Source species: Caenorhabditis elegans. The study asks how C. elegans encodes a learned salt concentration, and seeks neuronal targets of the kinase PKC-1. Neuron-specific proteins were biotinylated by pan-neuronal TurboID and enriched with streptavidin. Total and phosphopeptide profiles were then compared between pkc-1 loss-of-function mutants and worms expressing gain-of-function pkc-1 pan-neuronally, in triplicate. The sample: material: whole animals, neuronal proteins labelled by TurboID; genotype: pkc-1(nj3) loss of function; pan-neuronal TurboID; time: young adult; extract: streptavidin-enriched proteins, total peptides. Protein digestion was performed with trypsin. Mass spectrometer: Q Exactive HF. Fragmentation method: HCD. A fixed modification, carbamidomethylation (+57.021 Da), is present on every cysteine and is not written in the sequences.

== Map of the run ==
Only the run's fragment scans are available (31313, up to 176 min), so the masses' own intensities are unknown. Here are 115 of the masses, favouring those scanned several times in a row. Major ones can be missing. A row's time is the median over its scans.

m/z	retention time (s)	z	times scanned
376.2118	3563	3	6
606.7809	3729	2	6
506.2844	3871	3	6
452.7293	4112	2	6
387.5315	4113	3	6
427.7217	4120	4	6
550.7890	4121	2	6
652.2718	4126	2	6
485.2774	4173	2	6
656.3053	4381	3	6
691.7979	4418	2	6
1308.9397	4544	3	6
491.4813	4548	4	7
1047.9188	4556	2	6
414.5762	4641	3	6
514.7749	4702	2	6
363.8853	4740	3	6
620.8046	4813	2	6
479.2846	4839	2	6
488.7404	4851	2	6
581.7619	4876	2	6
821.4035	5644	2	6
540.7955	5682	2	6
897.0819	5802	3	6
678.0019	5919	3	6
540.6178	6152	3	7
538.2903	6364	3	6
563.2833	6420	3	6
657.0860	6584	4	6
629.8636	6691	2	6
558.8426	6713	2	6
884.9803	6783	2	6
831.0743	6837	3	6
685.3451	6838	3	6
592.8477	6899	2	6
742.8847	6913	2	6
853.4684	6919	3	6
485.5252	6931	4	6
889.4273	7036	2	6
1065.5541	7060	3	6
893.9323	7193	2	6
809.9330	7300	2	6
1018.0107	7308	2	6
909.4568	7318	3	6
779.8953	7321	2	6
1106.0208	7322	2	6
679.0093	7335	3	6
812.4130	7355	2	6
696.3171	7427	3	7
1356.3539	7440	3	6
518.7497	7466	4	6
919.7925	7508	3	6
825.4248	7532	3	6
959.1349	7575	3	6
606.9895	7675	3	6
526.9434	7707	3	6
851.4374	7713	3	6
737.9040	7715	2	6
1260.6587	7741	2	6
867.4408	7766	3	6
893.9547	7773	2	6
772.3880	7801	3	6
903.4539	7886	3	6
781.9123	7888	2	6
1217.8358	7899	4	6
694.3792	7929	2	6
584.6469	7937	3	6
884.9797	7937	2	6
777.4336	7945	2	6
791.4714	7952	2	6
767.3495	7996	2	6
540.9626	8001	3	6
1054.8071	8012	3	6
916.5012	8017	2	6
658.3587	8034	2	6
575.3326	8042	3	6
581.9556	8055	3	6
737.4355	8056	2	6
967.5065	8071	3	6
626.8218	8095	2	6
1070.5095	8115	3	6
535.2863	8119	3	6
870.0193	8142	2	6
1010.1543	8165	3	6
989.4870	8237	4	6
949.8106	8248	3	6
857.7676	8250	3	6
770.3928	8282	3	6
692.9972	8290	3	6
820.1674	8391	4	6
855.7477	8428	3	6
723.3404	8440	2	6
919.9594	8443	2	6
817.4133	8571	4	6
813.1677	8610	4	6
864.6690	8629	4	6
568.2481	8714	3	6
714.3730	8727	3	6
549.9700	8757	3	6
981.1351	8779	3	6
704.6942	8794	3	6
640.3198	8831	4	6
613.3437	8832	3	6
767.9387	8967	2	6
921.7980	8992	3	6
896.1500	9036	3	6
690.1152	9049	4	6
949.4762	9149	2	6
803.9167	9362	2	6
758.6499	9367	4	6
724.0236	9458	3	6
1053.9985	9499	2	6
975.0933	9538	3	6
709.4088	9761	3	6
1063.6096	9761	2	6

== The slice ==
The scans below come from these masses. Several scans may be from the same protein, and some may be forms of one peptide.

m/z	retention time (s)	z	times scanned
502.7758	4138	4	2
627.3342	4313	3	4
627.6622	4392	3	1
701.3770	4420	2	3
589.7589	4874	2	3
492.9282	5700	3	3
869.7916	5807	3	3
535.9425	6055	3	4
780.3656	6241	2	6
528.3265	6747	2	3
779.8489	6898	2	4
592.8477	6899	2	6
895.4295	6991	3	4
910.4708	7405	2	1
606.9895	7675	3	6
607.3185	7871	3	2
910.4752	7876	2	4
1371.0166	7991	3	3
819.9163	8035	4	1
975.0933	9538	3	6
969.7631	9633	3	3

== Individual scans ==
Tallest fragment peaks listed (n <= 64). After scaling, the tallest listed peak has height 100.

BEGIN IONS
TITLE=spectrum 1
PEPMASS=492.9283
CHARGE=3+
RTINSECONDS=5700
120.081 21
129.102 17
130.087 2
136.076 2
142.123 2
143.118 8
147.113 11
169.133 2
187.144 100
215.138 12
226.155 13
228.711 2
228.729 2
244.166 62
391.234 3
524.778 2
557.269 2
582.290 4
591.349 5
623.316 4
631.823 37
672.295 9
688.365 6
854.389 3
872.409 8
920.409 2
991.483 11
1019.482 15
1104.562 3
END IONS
Putative peptide: TLVDRADDLSFPK
Chance of being right: 99%
Source protein: Pyruvate carboxylase 1 (pyc-1, O17732)
Ions assigned: 120.081 F immonium, 129.102 y1-H2O, 130.087 y1-NH3, 147.113 y1, 187.144 a2, 215.138 b2, 226.155 y2-H2O, 244.166 y2, 391.234 y3, 524.778 y9++, 582.290 y10++, 591.349 y5, 631.823 y11++, 688.365 y12++

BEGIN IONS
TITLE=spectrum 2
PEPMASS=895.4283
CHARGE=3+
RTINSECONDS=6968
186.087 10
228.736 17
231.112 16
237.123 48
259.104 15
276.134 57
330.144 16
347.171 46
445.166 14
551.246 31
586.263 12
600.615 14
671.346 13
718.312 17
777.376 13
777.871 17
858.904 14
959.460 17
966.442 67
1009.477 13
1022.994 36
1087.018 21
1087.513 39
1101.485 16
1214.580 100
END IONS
Putative peptide: SGNADVYKHEIPGGQYTNLQFQAF
Chance of being right: 90%
Source protein: Pyruvate carboxylase 1 (pyc-1, O17732)
Ions assigned: 186.087 int(NA), 231.112 a3, 237.123 y2, 259.104 b3, 276.134 int(QF), 330.144 b4, 347.171 y3-H2O, 445.166 b5, 551.246 b10++, 777.376 b15++, 777.871 b15++ 13C, 858.904 b16++, 966.442 b18++, 1022.994 b19++, 1087.018 b20++, 1087.513 b20++ 13C, 1101.485 b10, 1214.580 b11

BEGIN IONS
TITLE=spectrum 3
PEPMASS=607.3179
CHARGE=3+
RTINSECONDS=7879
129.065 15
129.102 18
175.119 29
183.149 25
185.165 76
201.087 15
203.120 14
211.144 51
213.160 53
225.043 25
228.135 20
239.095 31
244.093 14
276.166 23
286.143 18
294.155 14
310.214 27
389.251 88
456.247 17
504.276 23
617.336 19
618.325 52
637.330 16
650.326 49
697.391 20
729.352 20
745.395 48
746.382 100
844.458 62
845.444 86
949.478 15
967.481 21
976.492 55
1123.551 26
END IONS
Putative peptide: IVGDLAQFMVQNN[Deamidated]LTR
Chance of being right: 98%
Source protein: Pyruvate carboxylase 1 (pyc-1, O17732)
Ions assigned: 175.119 y1, 185.165 a2, 213.160 b2, 228.135 int(VQ), 276.166 y2, 286.143 int(GDL), 389.251 y3, 504.276 y4, 618.325 y5, 697.391 b7, 729.352 y6-NH3, 746.382 y6, 844.458 b8, 845.444 y7, 976.492 y8, 1123.551 y9

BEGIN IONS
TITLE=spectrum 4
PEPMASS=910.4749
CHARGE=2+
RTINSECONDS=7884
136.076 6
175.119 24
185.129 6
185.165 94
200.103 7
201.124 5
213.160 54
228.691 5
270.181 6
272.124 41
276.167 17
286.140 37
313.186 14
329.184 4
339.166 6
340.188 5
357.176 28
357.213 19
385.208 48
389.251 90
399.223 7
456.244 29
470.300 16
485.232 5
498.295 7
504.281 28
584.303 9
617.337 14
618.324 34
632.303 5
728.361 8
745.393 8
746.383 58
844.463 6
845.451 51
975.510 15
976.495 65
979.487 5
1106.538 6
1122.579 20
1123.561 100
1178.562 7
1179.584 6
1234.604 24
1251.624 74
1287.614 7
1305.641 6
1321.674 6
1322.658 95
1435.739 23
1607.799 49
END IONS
The same neutral mass as scan 3, at another charge and at about the same time. Shared peaks include that scan's y2, y3, y4, y5, y6, y7, y8 and y9.
Putative peptide: IVGDLAQFMVQNN[Deamidated]LTR
Chance of being right: 98%
Source protein: Pyruvate carboxylase 1 (pyc-1, O17732)
Ions assigned: 175.119 y1, 185.129 int(LA), 185.165 a2, 200.103 int(AQ), 213.160 b2, 270.181 b3, 272.124 int(VGD), 276.167 y2, 286.140 int(GDL), 313.186 int(LAQ), 357.176 int(GDLA), 357.213 a4, 385.208 b4, 389.251 y3, 470.300 a5, 498.295 b5, 504.281 y4, 618.324 y5, 728.361 y6-H2O, 746.383 y6, 844.463 b8, 845.451 y7, 975.510 b9, 976.495 y8, 1106.538 y9-NH3, 1123.561 y9, 1234.604 y10-NH3, 1251.624 y10, 1305.641 y11-NH3, 1322.658 y11, 1435.739 y12, 1607.799 y14

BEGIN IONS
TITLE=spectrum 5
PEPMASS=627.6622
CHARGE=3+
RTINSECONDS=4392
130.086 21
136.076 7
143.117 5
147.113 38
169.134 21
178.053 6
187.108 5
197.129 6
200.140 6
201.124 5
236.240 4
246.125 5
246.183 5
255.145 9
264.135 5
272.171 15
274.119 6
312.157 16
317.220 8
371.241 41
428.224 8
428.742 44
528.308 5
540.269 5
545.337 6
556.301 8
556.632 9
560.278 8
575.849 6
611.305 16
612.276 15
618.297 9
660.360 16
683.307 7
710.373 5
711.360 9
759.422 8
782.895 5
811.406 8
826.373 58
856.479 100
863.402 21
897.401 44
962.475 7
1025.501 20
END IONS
Putative peptide: VDGRPGEN[Deamidated]AKPVDLDAVK
Chance of being right: 98%
Source protein: Pyruvate carboxylase 1 (pyc-1, O17732)
Ions assigned: 130.086 y1-NH3, 147.113 y1, 169.134 int(PV-CO), 187.108 a2, 197.129 int(PV), 200.140 int(AK), 246.183 y2, 312.157 int(PVD), 317.220 y3, 428.224 b4, 428.742 y8++, 528.308 y10++, 540.269 int(PVDLD), 545.337 y5, 556.301 y16+++, 556.632 y16+++ 13C, 611.305 b12++, 660.360 y6, 759.422 y7, 782.895 b15++, 826.373 b8, 856.479 y8, 897.401 b9, 1025.501 b10

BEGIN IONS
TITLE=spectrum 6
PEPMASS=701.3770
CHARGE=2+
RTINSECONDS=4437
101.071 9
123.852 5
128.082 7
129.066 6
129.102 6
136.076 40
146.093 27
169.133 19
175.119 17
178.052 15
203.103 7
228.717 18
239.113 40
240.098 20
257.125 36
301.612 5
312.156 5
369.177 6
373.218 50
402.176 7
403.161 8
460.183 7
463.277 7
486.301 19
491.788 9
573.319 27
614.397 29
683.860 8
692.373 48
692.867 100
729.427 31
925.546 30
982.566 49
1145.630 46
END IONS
Putative peptide: QQYGPVDKLPTR
Chance of being right: 99%
Source protein: Pyruvate carboxylase 1 (pyc-1, O17732)
Ions assigned: 101.071 a1, 136.076 Y immonium, 175.119 y1, 239.113 b2-H2O, 240.098 b2-NH3, 257.125 b2, 312.156 int(PVD), 369.177 int(GPVD), 373.218 y3, 402.176 b3-H2O, 403.161 b3-NH3, 460.183 b4-NH3, 463.277 y8++, 486.301 y4, 491.788 y9++, 573.319 y10++, 614.397 y5, 692.373 prec-H2O++, 692.867 prec-NH3++, 729.427 y6, 925.546 y8, 982.566 y9, 1145.630 y10

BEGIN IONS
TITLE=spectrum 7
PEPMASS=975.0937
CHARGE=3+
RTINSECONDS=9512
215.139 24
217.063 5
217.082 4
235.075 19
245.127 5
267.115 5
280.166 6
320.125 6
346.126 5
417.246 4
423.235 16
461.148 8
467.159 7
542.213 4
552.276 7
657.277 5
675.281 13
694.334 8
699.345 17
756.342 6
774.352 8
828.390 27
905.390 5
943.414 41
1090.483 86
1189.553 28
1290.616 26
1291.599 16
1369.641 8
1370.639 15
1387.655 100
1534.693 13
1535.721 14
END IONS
Putative peptide: TLSEEDVMSYSM[Oxidation]FPTVFDEFETFR
Chance of being right: 90%
Other possibilities: TLSEEDVM[Oxidation]SYSMFPTVFDEFETFR (confidence 10%)
Source protein: Pyruvate carboxylase 1 (pyc-1, O17732)
Ions assigned, assuming the first: 215.139 b2, 217.063 int(SM[Oxidation]-H2O), 217.082 int(SE), 235.075 int(SM[Oxidation]), 245.127 int(FP), 346.126 int(SEE), 423.235 y3, 461.148 int(SEED), 552.276 y4, 657.277 b6-H2O, 675.281 b6, 694.334 y11++, 699.345 y5, 756.342 b7-H2O, 774.352 b7, 828.390 y6, 905.390 b8, 943.414 y7, 1090.483 y8, 1189.553 y9, 1369.641 y11-H2O, 1370.639 y11-NH3, 1387.655 y11

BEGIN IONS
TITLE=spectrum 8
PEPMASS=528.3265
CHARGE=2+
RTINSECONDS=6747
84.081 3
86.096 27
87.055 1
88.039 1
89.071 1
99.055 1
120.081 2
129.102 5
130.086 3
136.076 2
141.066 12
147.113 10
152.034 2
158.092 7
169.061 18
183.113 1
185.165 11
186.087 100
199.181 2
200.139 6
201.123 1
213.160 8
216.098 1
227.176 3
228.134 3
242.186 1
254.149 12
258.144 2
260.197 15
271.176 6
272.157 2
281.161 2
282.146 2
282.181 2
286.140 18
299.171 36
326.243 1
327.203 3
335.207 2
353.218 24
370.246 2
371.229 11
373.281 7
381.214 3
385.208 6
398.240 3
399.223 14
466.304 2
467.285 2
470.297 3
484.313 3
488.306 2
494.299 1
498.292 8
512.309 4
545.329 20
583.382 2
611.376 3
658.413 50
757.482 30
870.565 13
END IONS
Putative peptide: ANLVLGDIIK
Chance of being right: 99%
Source protein: Pyruvate carboxylase 1 (pyc-1, O17732)
Ions assigned: 84.081 K-NH3 immonium, 86.096 L/I immonium, 87.055 N immonium, 88.039 D immonium, 129.102 y1-H2O, 130.086 y1-NH3, 147.113 y1, 158.092 a2, 169.061 b2-NH3, 185.165 int(LV-CO), 186.087 b2, 199.181 int(II-CO), 200.139 int(NL-CO), 213.160 int(LV), 227.176 int(II), 228.134 int(NL), 242.186 y2-H2O, 260.197 y2, 271.176 a3, 281.161 b3-H2O, 282.146 b3-NH3, 286.140 int(LGD), 299.171 b3, 326.243 int(LVL), 327.203 int(NLV), 370.246 a4, 373.281 y3, 381.214 b4-NH3, 385.208 int(VLGD), 398.240 b4, 399.223 int(LGDI), 470.297 y4-H2O, 488.306 y4, 494.299 b5-NH3, 545.329 y5, 658.413 y6, 757.482 y7, 870.565 y8

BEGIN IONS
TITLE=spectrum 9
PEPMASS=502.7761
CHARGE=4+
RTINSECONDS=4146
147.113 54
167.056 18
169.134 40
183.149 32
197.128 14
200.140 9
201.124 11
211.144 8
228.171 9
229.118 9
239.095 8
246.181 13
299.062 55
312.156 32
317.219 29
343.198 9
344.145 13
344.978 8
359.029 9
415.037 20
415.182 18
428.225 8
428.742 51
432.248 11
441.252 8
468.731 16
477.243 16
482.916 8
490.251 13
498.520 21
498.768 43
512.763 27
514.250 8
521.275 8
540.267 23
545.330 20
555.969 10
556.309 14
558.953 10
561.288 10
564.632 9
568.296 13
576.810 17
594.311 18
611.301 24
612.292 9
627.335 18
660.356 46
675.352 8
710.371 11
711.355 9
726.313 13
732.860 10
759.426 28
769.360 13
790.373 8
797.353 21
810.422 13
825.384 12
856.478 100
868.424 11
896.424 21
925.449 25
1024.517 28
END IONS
Compared with scan 5, the neutral mass is about 127.11 Da heavier. Recurring here: that scan's y1, y2, y3, y5, y6, y7, y8 and y8++. Moved by the same mass: scan 5's b9 to 1024.517 (b10 here).
Putative peptide: KVDGRPGENAKPVDLDAVK
Chance of being right: 99%
Source protein: Pyruvate carboxylase 1 (pyc-1, O17732)
Ions assigned: 147.113 y1, 169.134 int(PV-CO), 197.128 int(PV), 200.140 int(AK), 201.124 int(DL-CO), 211.144 b2-NH3, 228.171 b2, 229.118 int(DL), 246.181 y2, 312.156 int(PVD), 317.219 y3, 343.198 b3, 344.145 int(DLD), 415.182 int(DLDA), 428.225 int(VDGR), 428.742 y8++, 432.248 y4, 468.731 b9-NH3++, 477.243 b9++, 498.520 prec-NH3++++, 498.768 prec-NH3++++ 13C, 512.763 b10++, 540.267 int(PVDLD), 545.330 y5, 555.969 y16+++, 556.309 y16+++ 13C, 564.632 b16+++, 568.296 b11-NH3++, 576.810 b11++, 594.311 y17+++, 611.301 int(PVDLDA), 627.335 y18+++, 660.356 y6, 759.426 y7, 856.478 y8, 1024.517 b10

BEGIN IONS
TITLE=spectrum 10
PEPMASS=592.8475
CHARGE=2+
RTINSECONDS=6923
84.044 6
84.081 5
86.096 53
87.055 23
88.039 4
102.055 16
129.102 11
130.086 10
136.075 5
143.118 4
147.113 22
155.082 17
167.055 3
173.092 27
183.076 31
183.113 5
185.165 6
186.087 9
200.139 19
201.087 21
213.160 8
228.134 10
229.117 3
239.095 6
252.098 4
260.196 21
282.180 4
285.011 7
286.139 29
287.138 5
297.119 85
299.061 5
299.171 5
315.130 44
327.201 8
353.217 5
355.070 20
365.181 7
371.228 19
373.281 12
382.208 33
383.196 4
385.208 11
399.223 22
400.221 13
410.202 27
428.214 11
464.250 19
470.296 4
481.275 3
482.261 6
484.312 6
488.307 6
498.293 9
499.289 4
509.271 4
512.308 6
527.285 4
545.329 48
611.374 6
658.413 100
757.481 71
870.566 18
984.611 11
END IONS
Compared with scan 8, this peptide measures about 129.04 Da heavier. Recurring here: that scan's y1, y2, y3, y4, y5, y6, y7 and y8. Shifted by that mass: that scan's b2 to 315.130 (b3 here), b3 to 428.214 (b4 here), b4 to 527.285 (b5 here).
Putative peptide: EANLVLGDIIK
Chance of being right: 99%
Source protein: Pyruvate carboxylase 1 (pyc-1, O17732)
Ions assigned: 84.044 E-H2O immonium, 84.081 K-NH3 immonium, 86.096 L/I immonium, 87.055 N immonium, 88.039 D immonium, 102.055 a1, 129.102 y1-H2O, 130.086 y1-NH3, 147.113 y1, 173.092 a2, 183.076 b2-H2O, 185.165 int(LV-CO), 186.087 int(AN), 200.139 int(NL-CO), 201.087 b2, 213.160 int(LV), 228.134 int(NL), 229.117 int(DI), 260.196 y2, 286.139 int(LGD), 287.138 a3, 297.119 b3-H2O, 299.171 int(ANL), 315.130 b3, 327.201 int(NLV), 373.281 y3, 385.208 int(VLGD), 399.223 int(LGDI), 400.221 a4, 410.202 b4-H2O, 428.214 b4, 470.296 y4-H2O, 488.307 y4, 499.289 a5, 509.271 b5-H2O, 527.285 b5, 545.329 y5, 658.413 y6, 757.481 y7, 870.566 y8, 984.611 y9

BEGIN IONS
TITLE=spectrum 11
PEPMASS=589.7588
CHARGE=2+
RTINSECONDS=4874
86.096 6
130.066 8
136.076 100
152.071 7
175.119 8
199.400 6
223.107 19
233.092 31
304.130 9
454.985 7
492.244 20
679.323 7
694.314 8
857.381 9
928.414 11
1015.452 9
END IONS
Putative peptide: YSAYW[Oxidation]ESTR
Chance of being right: 90%
Source protein: Pyruvate carboxylase 1 (pyc-1, O17732)
Ions assigned: 136.076 Y immonium, 175.119 y1, 223.107 a2, 233.092 b2-H2O, 304.130 b3-H2O, 492.244 y4, 694.314 y5, 857.381 y6, 928.414 y7, 1015.452 y8

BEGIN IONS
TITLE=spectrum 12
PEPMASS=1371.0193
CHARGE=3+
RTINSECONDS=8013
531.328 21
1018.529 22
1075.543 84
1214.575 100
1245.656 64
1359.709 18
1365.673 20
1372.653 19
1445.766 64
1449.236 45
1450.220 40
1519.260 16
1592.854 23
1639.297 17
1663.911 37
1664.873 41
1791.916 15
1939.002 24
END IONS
Putative peptide: SGNADVYKHEIPGGQYTNLQFQAFSLGLGPQFDEVKR
Chance of being right: 90%
Source protein: Pyruvate carboxylase 1 (pyc-1, O17732)
Ions assigned: 531.328 y4, 1018.529 y8, 1075.543 y9, 1214.575 b11, 1245.656 y11, 1445.766 y13, 1449.236 y26++, 1592.854 y14, 1663.911 y15, 1791.916 y16, 1939.002 y17

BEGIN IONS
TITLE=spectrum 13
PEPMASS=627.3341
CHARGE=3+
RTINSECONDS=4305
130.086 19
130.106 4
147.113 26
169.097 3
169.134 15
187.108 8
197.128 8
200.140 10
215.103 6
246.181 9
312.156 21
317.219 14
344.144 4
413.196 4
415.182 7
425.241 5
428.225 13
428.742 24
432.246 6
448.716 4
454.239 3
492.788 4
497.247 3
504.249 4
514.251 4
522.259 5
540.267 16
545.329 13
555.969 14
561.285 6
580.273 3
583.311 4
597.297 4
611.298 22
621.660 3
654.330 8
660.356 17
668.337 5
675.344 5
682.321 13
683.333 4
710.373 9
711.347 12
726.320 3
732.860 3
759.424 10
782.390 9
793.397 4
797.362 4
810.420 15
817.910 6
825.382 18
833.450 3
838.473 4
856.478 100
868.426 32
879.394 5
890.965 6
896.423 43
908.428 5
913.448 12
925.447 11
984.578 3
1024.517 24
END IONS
Against scan 5, this peptide measures about 0.98 Da lighter. Shared peaks include scan 5's y1, y2, y3, y5, y6, y7, y8 and y8++. Shifted by that mass, divided by the ion's charge: scan 5's b8 to 825.382, b9 to 896.423, b10 to 1024.517, b15++ to 782.390, y16+++ to 555.969.
Putative peptide: VDGRPGENAKPVDLDAVK
Chance of being right: 99%
Source protein: Pyruvate carboxylase 1 (pyc-1, O17732)
Ions assigned: 130.086 y1-NH3, 147.113 y1, 169.134 int(PV-CO), 187.108 a2, 197.128 int(PV), 200.140 int(AK), 215.103 b2, 246.181 y2, 312.156 int(PVD), 317.219 y3, 344.144 int(DLD), 413.196 b8++, 415.182 int(DLDA), 425.241 int(PVDL), 428.225 b4, 428.742 y8++, 432.246 y4, 448.716 b9++, 492.788 y9++, 504.249 b10-NH3++, 540.267 int(PVDLD), 545.329 y5, 555.969 y16+++, 561.285 b11++, 597.297 int(PGENAK), 621.660 prec-NH3+++, 660.356 y6, 668.337 b13++, 711.347 b7, 759.424 y7, 782.390 b15++, 817.910 b16++, 825.382 b8, 833.450 y16++, 838.473 y8-H2O, 856.478 y8, 868.426 a9, 879.394 b9-NH3, 890.965 y17++, 896.423 b9, 984.578 y9, 1024.517 b10

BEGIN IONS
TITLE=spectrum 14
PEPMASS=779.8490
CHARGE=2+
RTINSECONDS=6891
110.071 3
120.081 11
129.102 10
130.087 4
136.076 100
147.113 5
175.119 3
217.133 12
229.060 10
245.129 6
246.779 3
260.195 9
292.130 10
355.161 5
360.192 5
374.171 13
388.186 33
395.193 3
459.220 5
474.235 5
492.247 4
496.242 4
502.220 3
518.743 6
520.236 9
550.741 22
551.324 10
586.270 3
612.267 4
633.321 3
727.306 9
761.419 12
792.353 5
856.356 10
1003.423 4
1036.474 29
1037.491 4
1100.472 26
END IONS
Putative peptide: [Gln->pyro-Glu]-QLYAPFECATTM[Oxidation]K
Chance of being right: 99%
Source protein: Pyruvate carboxylase 1 (pyc-1, O17732)
Ions assigned: 120.081 F immonium, 129.102 y1-H2O, 130.087 y1-NH3, 136.076 Y immonium, 147.113 y1, 217.133 int(PF-CO), 245.129 int(PF), 355.161 y6-H2O++, 360.192 a3, 374.171 int(PFE), 388.186 b3, 395.193 y3, 459.220 b4, 496.242 y4, 502.220 y8++, 518.743 y9-CH4SO++, 550.741 y9++, 586.270 y10++, 727.306 y6, 792.353 y7-CH4SO, 856.356 y7, 1003.423 y8, 1036.474 y9-CH4SO, 1100.472 y9

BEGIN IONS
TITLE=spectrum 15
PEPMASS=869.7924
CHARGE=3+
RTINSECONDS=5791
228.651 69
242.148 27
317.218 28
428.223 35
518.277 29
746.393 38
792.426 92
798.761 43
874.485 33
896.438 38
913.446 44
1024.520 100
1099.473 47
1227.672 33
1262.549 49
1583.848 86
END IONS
Against scan 13, this peptide measures about 727.37 Da heavier. Shared peaks include that scan's b4 and b10. Shifted by that mass, divided by the ion's charge: scan 13's y1 to 874.485 (y7 here), y8 to 1583.848 (y14 here), y8++ to 792.426 (y14++ here).
Putative peptide: VDGRPGENAKPVDLDAVKVELEEK
Chance of being right: 90%
Source protein: Pyruvate carboxylase 1 (pyc-1, O17732)
Ions assigned: 428.223 b4, 518.277 y4, 746.393 y6, 792.426 y14++, 874.485 y7, 1024.520 b10, 1583.848 y14

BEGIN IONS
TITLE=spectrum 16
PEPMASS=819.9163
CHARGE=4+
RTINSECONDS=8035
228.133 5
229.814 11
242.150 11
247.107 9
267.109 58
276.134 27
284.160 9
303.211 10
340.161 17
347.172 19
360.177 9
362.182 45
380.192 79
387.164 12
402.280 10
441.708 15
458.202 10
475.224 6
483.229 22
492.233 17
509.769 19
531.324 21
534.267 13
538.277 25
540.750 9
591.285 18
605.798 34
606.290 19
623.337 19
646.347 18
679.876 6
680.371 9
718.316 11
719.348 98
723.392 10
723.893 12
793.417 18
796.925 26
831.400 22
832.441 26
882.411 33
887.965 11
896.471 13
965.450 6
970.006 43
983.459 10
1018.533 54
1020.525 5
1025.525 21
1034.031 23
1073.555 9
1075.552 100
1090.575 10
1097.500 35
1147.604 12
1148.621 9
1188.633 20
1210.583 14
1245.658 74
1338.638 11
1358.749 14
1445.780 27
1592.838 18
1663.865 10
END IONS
Compared with scan 12, the neutral mass is about 834.40 Da lighter. The peaks in common include that scan's y4, y8, y9, y11, y13 and y14.
Putative peptide: HEIPGGQYTNLQFQAFSLGLGPQFDEVKR
Chance of being right: 99%
Source protein: Pyruvate carboxylase 1 (pyc-1, O17732)
Ions assigned: 228.133 int(NL), 242.150 int(LQ), 267.109 b2, 276.134 int(QF), 303.211 y2, 340.161 int(PGGQ), 347.172 int(FQA), 360.177 b7++, 362.182 b3-H2O, 380.192 b3, 402.280 y3, 441.708 b8++, 483.229 b9-H2O++, 492.233 b9++, 509.769 y8++, 531.324 y4, 534.267 b5, 538.277 y9++, 591.285 b6, 605.798 b11++, 623.337 y11++, 646.347 y5, 679.876 y12++, 680.371 y12++ 13C, 719.348 b7, 723.392 y13++, 723.893 y13++ 13C, 793.417 y6, 796.925 y14++, 832.441 y15++, 882.411 b8, 887.965 y16-NH3++, 896.471 y16++, 965.450 b9-H2O, 970.006 y17++, 983.459 b9, 1018.533 y8, 1025.525 y18-NH3++, 1034.031 y18++, 1075.552 y9, 1090.575 y19++, 1097.500 b10, 1147.604 y20++, 1188.633 y10, 1210.583 b11, 1245.658 y11, 1338.638 b12, 1358.749 y12, 1445.780 y13, 1592.838 y14, 1663.865 y15

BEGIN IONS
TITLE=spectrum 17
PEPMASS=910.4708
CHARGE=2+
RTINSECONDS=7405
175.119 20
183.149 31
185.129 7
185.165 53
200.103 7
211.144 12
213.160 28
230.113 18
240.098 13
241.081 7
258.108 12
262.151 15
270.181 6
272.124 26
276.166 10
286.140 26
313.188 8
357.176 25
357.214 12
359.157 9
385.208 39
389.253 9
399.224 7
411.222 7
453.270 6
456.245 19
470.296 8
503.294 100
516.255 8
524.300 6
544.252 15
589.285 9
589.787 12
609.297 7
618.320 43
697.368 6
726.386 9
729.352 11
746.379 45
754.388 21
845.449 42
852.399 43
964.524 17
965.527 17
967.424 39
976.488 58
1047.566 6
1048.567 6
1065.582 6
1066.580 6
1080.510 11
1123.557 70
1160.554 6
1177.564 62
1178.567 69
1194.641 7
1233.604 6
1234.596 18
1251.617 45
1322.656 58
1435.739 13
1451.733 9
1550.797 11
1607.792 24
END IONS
Same neutral mass as scan 3, at another charge, but 8 min earlier. A modification may sit on another residue here, which would move the fragments between the two sites. The peaks in common include that scan's y1, y2, y3, y5, y6, y7, y8 and y9.
Putative peptide: IVGDLAQFMVQN[Deamidated]NLTR
Chance of being right: 95%
Other possibilities: IVGDLAQFMVQNN[Deamidated]LTR (confidence 5%)
Source protein: Pyruvate carboxylase 1 (pyc-1, O17732)
Ions assigned, assuming the first: 175.119 y1, 185.129 int(LA), 185.165 a2, 200.103 int(AQ), 213.160 b2, 270.181 b3, 272.124 int(VGD), 276.166 y2, 286.140 int(GDL), 313.188 int(LAQ), 357.176 int(GDLA), 357.214 a4, 385.208 b4, 389.253 y3, 503.294 y4, 618.320 y5, 729.352 y6-NH3, 746.379 y6, 845.449 y7, 976.488 y8, 1123.557 y9, 1233.604 y10-H2O, 1234.596 y10-NH3, 1251.617 y10, 1322.656 y11, 1435.739 y12, 1607.792 y14

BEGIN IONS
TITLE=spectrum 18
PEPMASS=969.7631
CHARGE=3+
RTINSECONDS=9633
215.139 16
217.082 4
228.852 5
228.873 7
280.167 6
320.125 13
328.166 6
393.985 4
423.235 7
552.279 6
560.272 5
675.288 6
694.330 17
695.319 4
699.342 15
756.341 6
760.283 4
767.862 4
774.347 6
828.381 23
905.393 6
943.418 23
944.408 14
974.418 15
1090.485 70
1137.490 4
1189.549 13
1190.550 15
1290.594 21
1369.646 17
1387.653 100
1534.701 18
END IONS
Relative to scan 7, this peptide measures about 15.99 Da lighter. The peaks in common include that scan's y4, y5, y6, y7, y8, y9, y11 and y11++.
Putative peptide: TLSEEDVMSYSMFPTVFDEFETFR
Chance of being right: 99%
Source protein: Pyruvate carboxylase 1 (pyc-1, O17732)
Ions assigned: 215.139 b2, 217.082 int(SE), 423.235 y3, 552.279 y4, 560.272 int(PTVFD), 675.288 b6, 694.330 y11++, 699.342 y5, 756.341 b7-H2O, 767.862 y12++, 774.347 b7, 828.381 y6, 905.393 b8, 943.418 y7, 974.418 b9-H2O, 1090.485 y8, 1137.490 b10-H2O, 1189.549 y9, 1190.550 y9 13C, 1290.594 y10, 1369.646 y11-H2O, 1387.653 y11, 1534.701 y12

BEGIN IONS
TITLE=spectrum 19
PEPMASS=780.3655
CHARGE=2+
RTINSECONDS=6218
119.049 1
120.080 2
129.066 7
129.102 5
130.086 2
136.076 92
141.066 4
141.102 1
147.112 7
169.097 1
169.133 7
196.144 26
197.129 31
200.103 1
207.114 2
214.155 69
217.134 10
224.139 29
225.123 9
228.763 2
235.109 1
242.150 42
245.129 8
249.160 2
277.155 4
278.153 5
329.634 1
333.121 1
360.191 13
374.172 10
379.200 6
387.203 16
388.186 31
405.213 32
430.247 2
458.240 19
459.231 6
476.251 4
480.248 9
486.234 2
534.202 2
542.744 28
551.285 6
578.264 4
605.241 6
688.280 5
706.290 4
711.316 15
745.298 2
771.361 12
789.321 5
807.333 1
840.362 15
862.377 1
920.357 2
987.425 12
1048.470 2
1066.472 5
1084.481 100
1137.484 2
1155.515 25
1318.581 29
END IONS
Putative peptide: QLYAPFECATTMK
Chance of being right: 99%
Source protein: Pyruvate carboxylase 1 (pyc-1, O17732)
Ions assigned: 120.080 F immonium, 129.102 y1-H2O, 130.086 y1-NH3, 136.076 Y immonium, 141.102 int(AP-CO), 147.112 y1, 169.097 int(AP), 207.114 int(YA-CO), 214.155 a2, 217.134 int(PF-CO), 224.139 b2-H2O, 225.123 b2-NH3, 235.109 int(YA), 242.150 b2, 245.129 int(PF), 249.160 int(LY-CO), 277.155 int(LY), 278.153 y2, 333.121 int(CAT), 374.172 int(PFE), 379.200 y3, 387.203 b3-H2O, 388.186 b3-NH3, 405.213 b3, 458.240 b4-H2O, 476.251 b4, 480.248 y4, 534.202 int(PFEC), 542.744 y9++, 551.285 y5, 578.264 y10++, 605.241 int(PFECA), 706.290 int(PFECAT), 711.316 y6, 771.361 prec-H2O++, 840.362 y7, 987.425 y8, 1066.472 y9-H2O, 1084.481 y9, 1155.515 y10, 1318.581 y11

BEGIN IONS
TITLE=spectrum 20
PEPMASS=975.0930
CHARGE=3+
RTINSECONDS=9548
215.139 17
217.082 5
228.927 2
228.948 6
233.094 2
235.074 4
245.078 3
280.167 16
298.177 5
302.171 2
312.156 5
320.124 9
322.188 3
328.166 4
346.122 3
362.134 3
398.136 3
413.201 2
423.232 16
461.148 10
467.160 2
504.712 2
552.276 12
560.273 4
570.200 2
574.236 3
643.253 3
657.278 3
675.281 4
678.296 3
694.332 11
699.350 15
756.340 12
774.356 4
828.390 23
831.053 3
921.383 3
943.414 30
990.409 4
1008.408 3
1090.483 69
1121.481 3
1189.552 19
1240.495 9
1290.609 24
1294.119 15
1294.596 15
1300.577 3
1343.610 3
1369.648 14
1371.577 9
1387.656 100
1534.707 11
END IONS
Same precursor as scan 7. A modification may sit on another residue here, which would move the fragments between the two sites. Recurring here: that scan's y4, y5, y6, y7, y8, y9, y11 and y11++.
Putative peptide: TLSEEDVM[Oxidation]SYSMFPTVFDEFETFR
Chance of being right: 99%
Source protein: Pyruvate carboxylase 1 (pyc-1, O17732)
Ions assigned: 215.139 b2, 217.082 int(SE), 235.074 int(M[Oxidation]S), 245.078 int(ED), 280.167 int(PTV-H2O), 298.177 int(PTV), 302.171 b3, 322.188 y2, 346.122 int(SEE), 398.136 int(M[Oxidation]SY), 413.201 b4-H2O, 423.232 y3, 461.148 int(SEED), 552.276 y4, 560.273 int(PTVFD), 657.278 b6-H2O, 675.281 b6, 694.332 y11++, 699.350 y5, 756.340 b7-H2O, 774.356 b7, 828.390 y6, 921.383 b8, 943.414 y7, 990.409 b9-H2O, 1008.408 b9, 1090.483 y8, 1189.552 y9, 1240.495 b11-H2O, 1290.609 y10, 1369.648 y11-H2O, 1387.656 y11, 1534.707 y12

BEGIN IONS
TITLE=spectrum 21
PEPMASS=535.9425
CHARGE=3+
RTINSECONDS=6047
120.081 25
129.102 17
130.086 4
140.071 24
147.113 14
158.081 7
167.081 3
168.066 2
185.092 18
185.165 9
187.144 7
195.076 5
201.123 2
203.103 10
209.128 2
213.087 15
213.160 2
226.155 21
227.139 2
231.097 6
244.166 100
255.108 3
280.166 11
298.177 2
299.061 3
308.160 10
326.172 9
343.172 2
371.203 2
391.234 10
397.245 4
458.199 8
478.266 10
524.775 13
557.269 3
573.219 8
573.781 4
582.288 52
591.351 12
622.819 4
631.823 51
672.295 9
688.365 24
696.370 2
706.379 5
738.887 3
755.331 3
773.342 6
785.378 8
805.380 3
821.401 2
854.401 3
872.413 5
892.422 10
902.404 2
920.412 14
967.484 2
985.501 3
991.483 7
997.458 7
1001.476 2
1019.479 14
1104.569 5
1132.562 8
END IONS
Compared with scan 1, this peptide measures about 129.04 Da heavier. Shared peaks include that scan's y1, y2, y3, y5, y9++, y10++, y11++ and y12++.
Putative peptide: ETLVDRADDLSFPK
Chance of being right: 99%
Source protein: Pyruvate carboxylase 1 (pyc-1, O17732)
Ions assigned: 120.081 F immonium, 129.102 y1-H2O, 130.086 y1-NH3, 147.113 y1, 185.165 int(LV-CO), 201.123 int(LS), 203.103 a2, 213.087 b2-H2O, 213.160 int(LV), 226.155 y2-H2O, 227.139 y2-NH3, 231.097 b2, 244.166 y2, 326.172 b3-H2O, 343.172 int(DRA), 371.203 int(VDR), 391.234 y3, 458.199 int(DRAD), 478.266 y4, 524.775 y9++, 582.288 y10++, 591.351 y5, 622.819 y11-H2O++, 631.823 y11++, 688.365 y12++, 696.370 b6-H2O, 706.379 y6, 738.887 y13++, 821.401 y7, 997.458 b9-H2O

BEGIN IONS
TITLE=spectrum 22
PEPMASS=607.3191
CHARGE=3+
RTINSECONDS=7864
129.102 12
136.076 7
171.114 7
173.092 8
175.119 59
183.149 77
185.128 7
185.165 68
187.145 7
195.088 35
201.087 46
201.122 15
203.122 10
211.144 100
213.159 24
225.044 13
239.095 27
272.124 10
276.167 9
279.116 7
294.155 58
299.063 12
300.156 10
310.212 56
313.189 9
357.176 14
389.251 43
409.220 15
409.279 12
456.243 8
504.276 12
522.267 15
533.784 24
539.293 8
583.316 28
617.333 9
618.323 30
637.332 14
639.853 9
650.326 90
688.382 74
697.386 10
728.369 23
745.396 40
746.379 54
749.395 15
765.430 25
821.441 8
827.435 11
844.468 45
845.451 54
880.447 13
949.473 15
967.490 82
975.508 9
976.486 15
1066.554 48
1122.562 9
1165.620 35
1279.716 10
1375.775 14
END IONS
The same neutral mass as scan 4, at another charge and at about the same time. Shared peaks include scan 4's y1, y2, y3, y4, y5, y6, y7 and y8.
Putative peptide: IVGDLAQFMVQNN[Deamidated]LTR
Chance of being right: 95%
Source protein: Pyruvate carboxylase 1 (pyc-1, O17732)
Ions assigned: 175.119 y1, 185.165 a2, 213.159 b2, 272.124 int(VGD), 276.167 y2, 300.156 int(DLA), 313.189 int(LAQ), 357.176 int(GDLA), 389.251 y3, 504.276 y4, 618.323 y5, 697.386 b7, 728.369 y6-H2O, 746.379 y6, 827.435 b8-NH3, 844.468 b8, 845.451 y7, 975.508 b9, 976.486 y8

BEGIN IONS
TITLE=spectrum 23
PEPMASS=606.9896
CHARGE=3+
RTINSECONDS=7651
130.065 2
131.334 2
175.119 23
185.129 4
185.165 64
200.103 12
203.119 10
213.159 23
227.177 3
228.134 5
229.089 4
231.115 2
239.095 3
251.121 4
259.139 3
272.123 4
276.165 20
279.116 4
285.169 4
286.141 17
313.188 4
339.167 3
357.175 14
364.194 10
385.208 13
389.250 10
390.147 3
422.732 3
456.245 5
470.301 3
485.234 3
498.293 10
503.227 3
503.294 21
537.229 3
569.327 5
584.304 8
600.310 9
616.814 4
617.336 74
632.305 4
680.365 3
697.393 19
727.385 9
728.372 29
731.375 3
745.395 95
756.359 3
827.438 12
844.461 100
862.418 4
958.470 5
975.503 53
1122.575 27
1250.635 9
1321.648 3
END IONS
Compared with scan 17, this peptide measures about 0.98 Da lighter. Recurring here: that scan's b2, b4, y1, y2, y3 and y4. Moved by the same mass: scan 17's y5 to 617.336, y6 to 745.395, y9 to 1122.575, y10 to 1250.635, y11 to 1321.648.
Putative peptide: IVGDLAQFMVQNNLTR
Chance of being right: 99%
Source protein: Pyruvate carboxylase 1 (pyc-1, O17732)
Ions assigned: 175.119 y1, 185.129 int(LA), 185.165 a2, 200.103 int(AQ), 203.119 int(MV-CO), 213.159 b2, 228.134 int(VQ), 231.115 int(MV), 251.121 int(FM-CO), 259.139 y2-NH3, 272.123 int(VGD), 276.165 y2, 279.116 int(FM), 286.141 int(GDL), 313.188 int(LAQ), 357.175 int(GDLA), 364.194 y6-H2O++, 385.208 b4, 389.250 y3, 422.732 y7++, 498.293 b5, 503.294 y4, 569.327 b6, 600.310 y5-NH3, 616.814 y10-H2O++, 617.336 y5, 680.365 b7-NH3, 697.393 b7, 727.385 y6-H2O, 728.372 y6-NH3, 745.395 y6, 827.438 b8-NH3, 844.461 b8, 958.470 b9-NH3, 975.503 b9, 1122.575 y9, 1250.635 y10, 1321.648 y11

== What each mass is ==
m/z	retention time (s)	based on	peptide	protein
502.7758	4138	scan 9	KVDGRPGENAKPVDLDAVK	pyc-1
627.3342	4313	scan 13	VDGRPGENAKPVDLDAVK	pyc-1
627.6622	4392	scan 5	VDGRPGEN[Deamidated]AKPVDLDAVK	pyc-1
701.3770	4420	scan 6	QQYGPVDKLPTR	pyc-1
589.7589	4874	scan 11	YSAYW[Oxidation]ESTR	pyc-1
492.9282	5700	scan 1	TLVDRADDLSFPK	pyc-1
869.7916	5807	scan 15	VDGRPGENAKPVDLDAVKVELEEK	pyc-1
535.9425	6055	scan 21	ETLVDRADDLSFPK	pyc-1
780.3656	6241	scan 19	QLYAPFECATTMK	pyc-1
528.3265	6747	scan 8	ANLVLGDIIK	pyc-1
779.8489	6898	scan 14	[Gln->pyro-Glu]-QLYAPFECATTM[Oxidation]K	pyc-1
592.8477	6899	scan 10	EANLVLGDIIK	pyc-1
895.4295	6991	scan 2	SGNADVYKHEIPGGQYTNLQFQAF	pyc-1
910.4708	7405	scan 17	IVGDLAQFMVQN[Deamidated]NLTR (site uncertain)	pyc-1
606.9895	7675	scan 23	IVGDLAQFMVQNNLTR	pyc-1
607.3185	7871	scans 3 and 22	IVGDLAQFMVQNN[Deamidated]LTR	pyc-1
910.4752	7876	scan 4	IVGDLAQFMVQNN[Deamidated]LTR	pyc-1
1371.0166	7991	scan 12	SGNADVYKHEIPGGQYTNLQFQAFSLGLGPQFDEVKR	pyc-1
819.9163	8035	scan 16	HEIPGGQYTNLQFQAFSLGLGPQFDEVKR	pyc-1
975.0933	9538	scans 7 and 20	TLSEEDVM[Oxidation]SYSMFPTVFDEFETFR	pyc-1
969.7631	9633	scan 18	TLSEEDVMSYSMFPTVFDEFETFR	pyc-1

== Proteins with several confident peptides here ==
- Scans 1, 2, 3, 4, 5, 6, 7, 8, 9, 10, 11, 12, 13, 14, 15, 16, 17, 18, 19, 20, 21, 22 and 23: 15 peptides of Pyruvate carboxylase 1 (pyc-1, O17732). These scans cover residues 830-888, 892-902, 909-938, 969-993 and 997-1032 of its 1175 residues.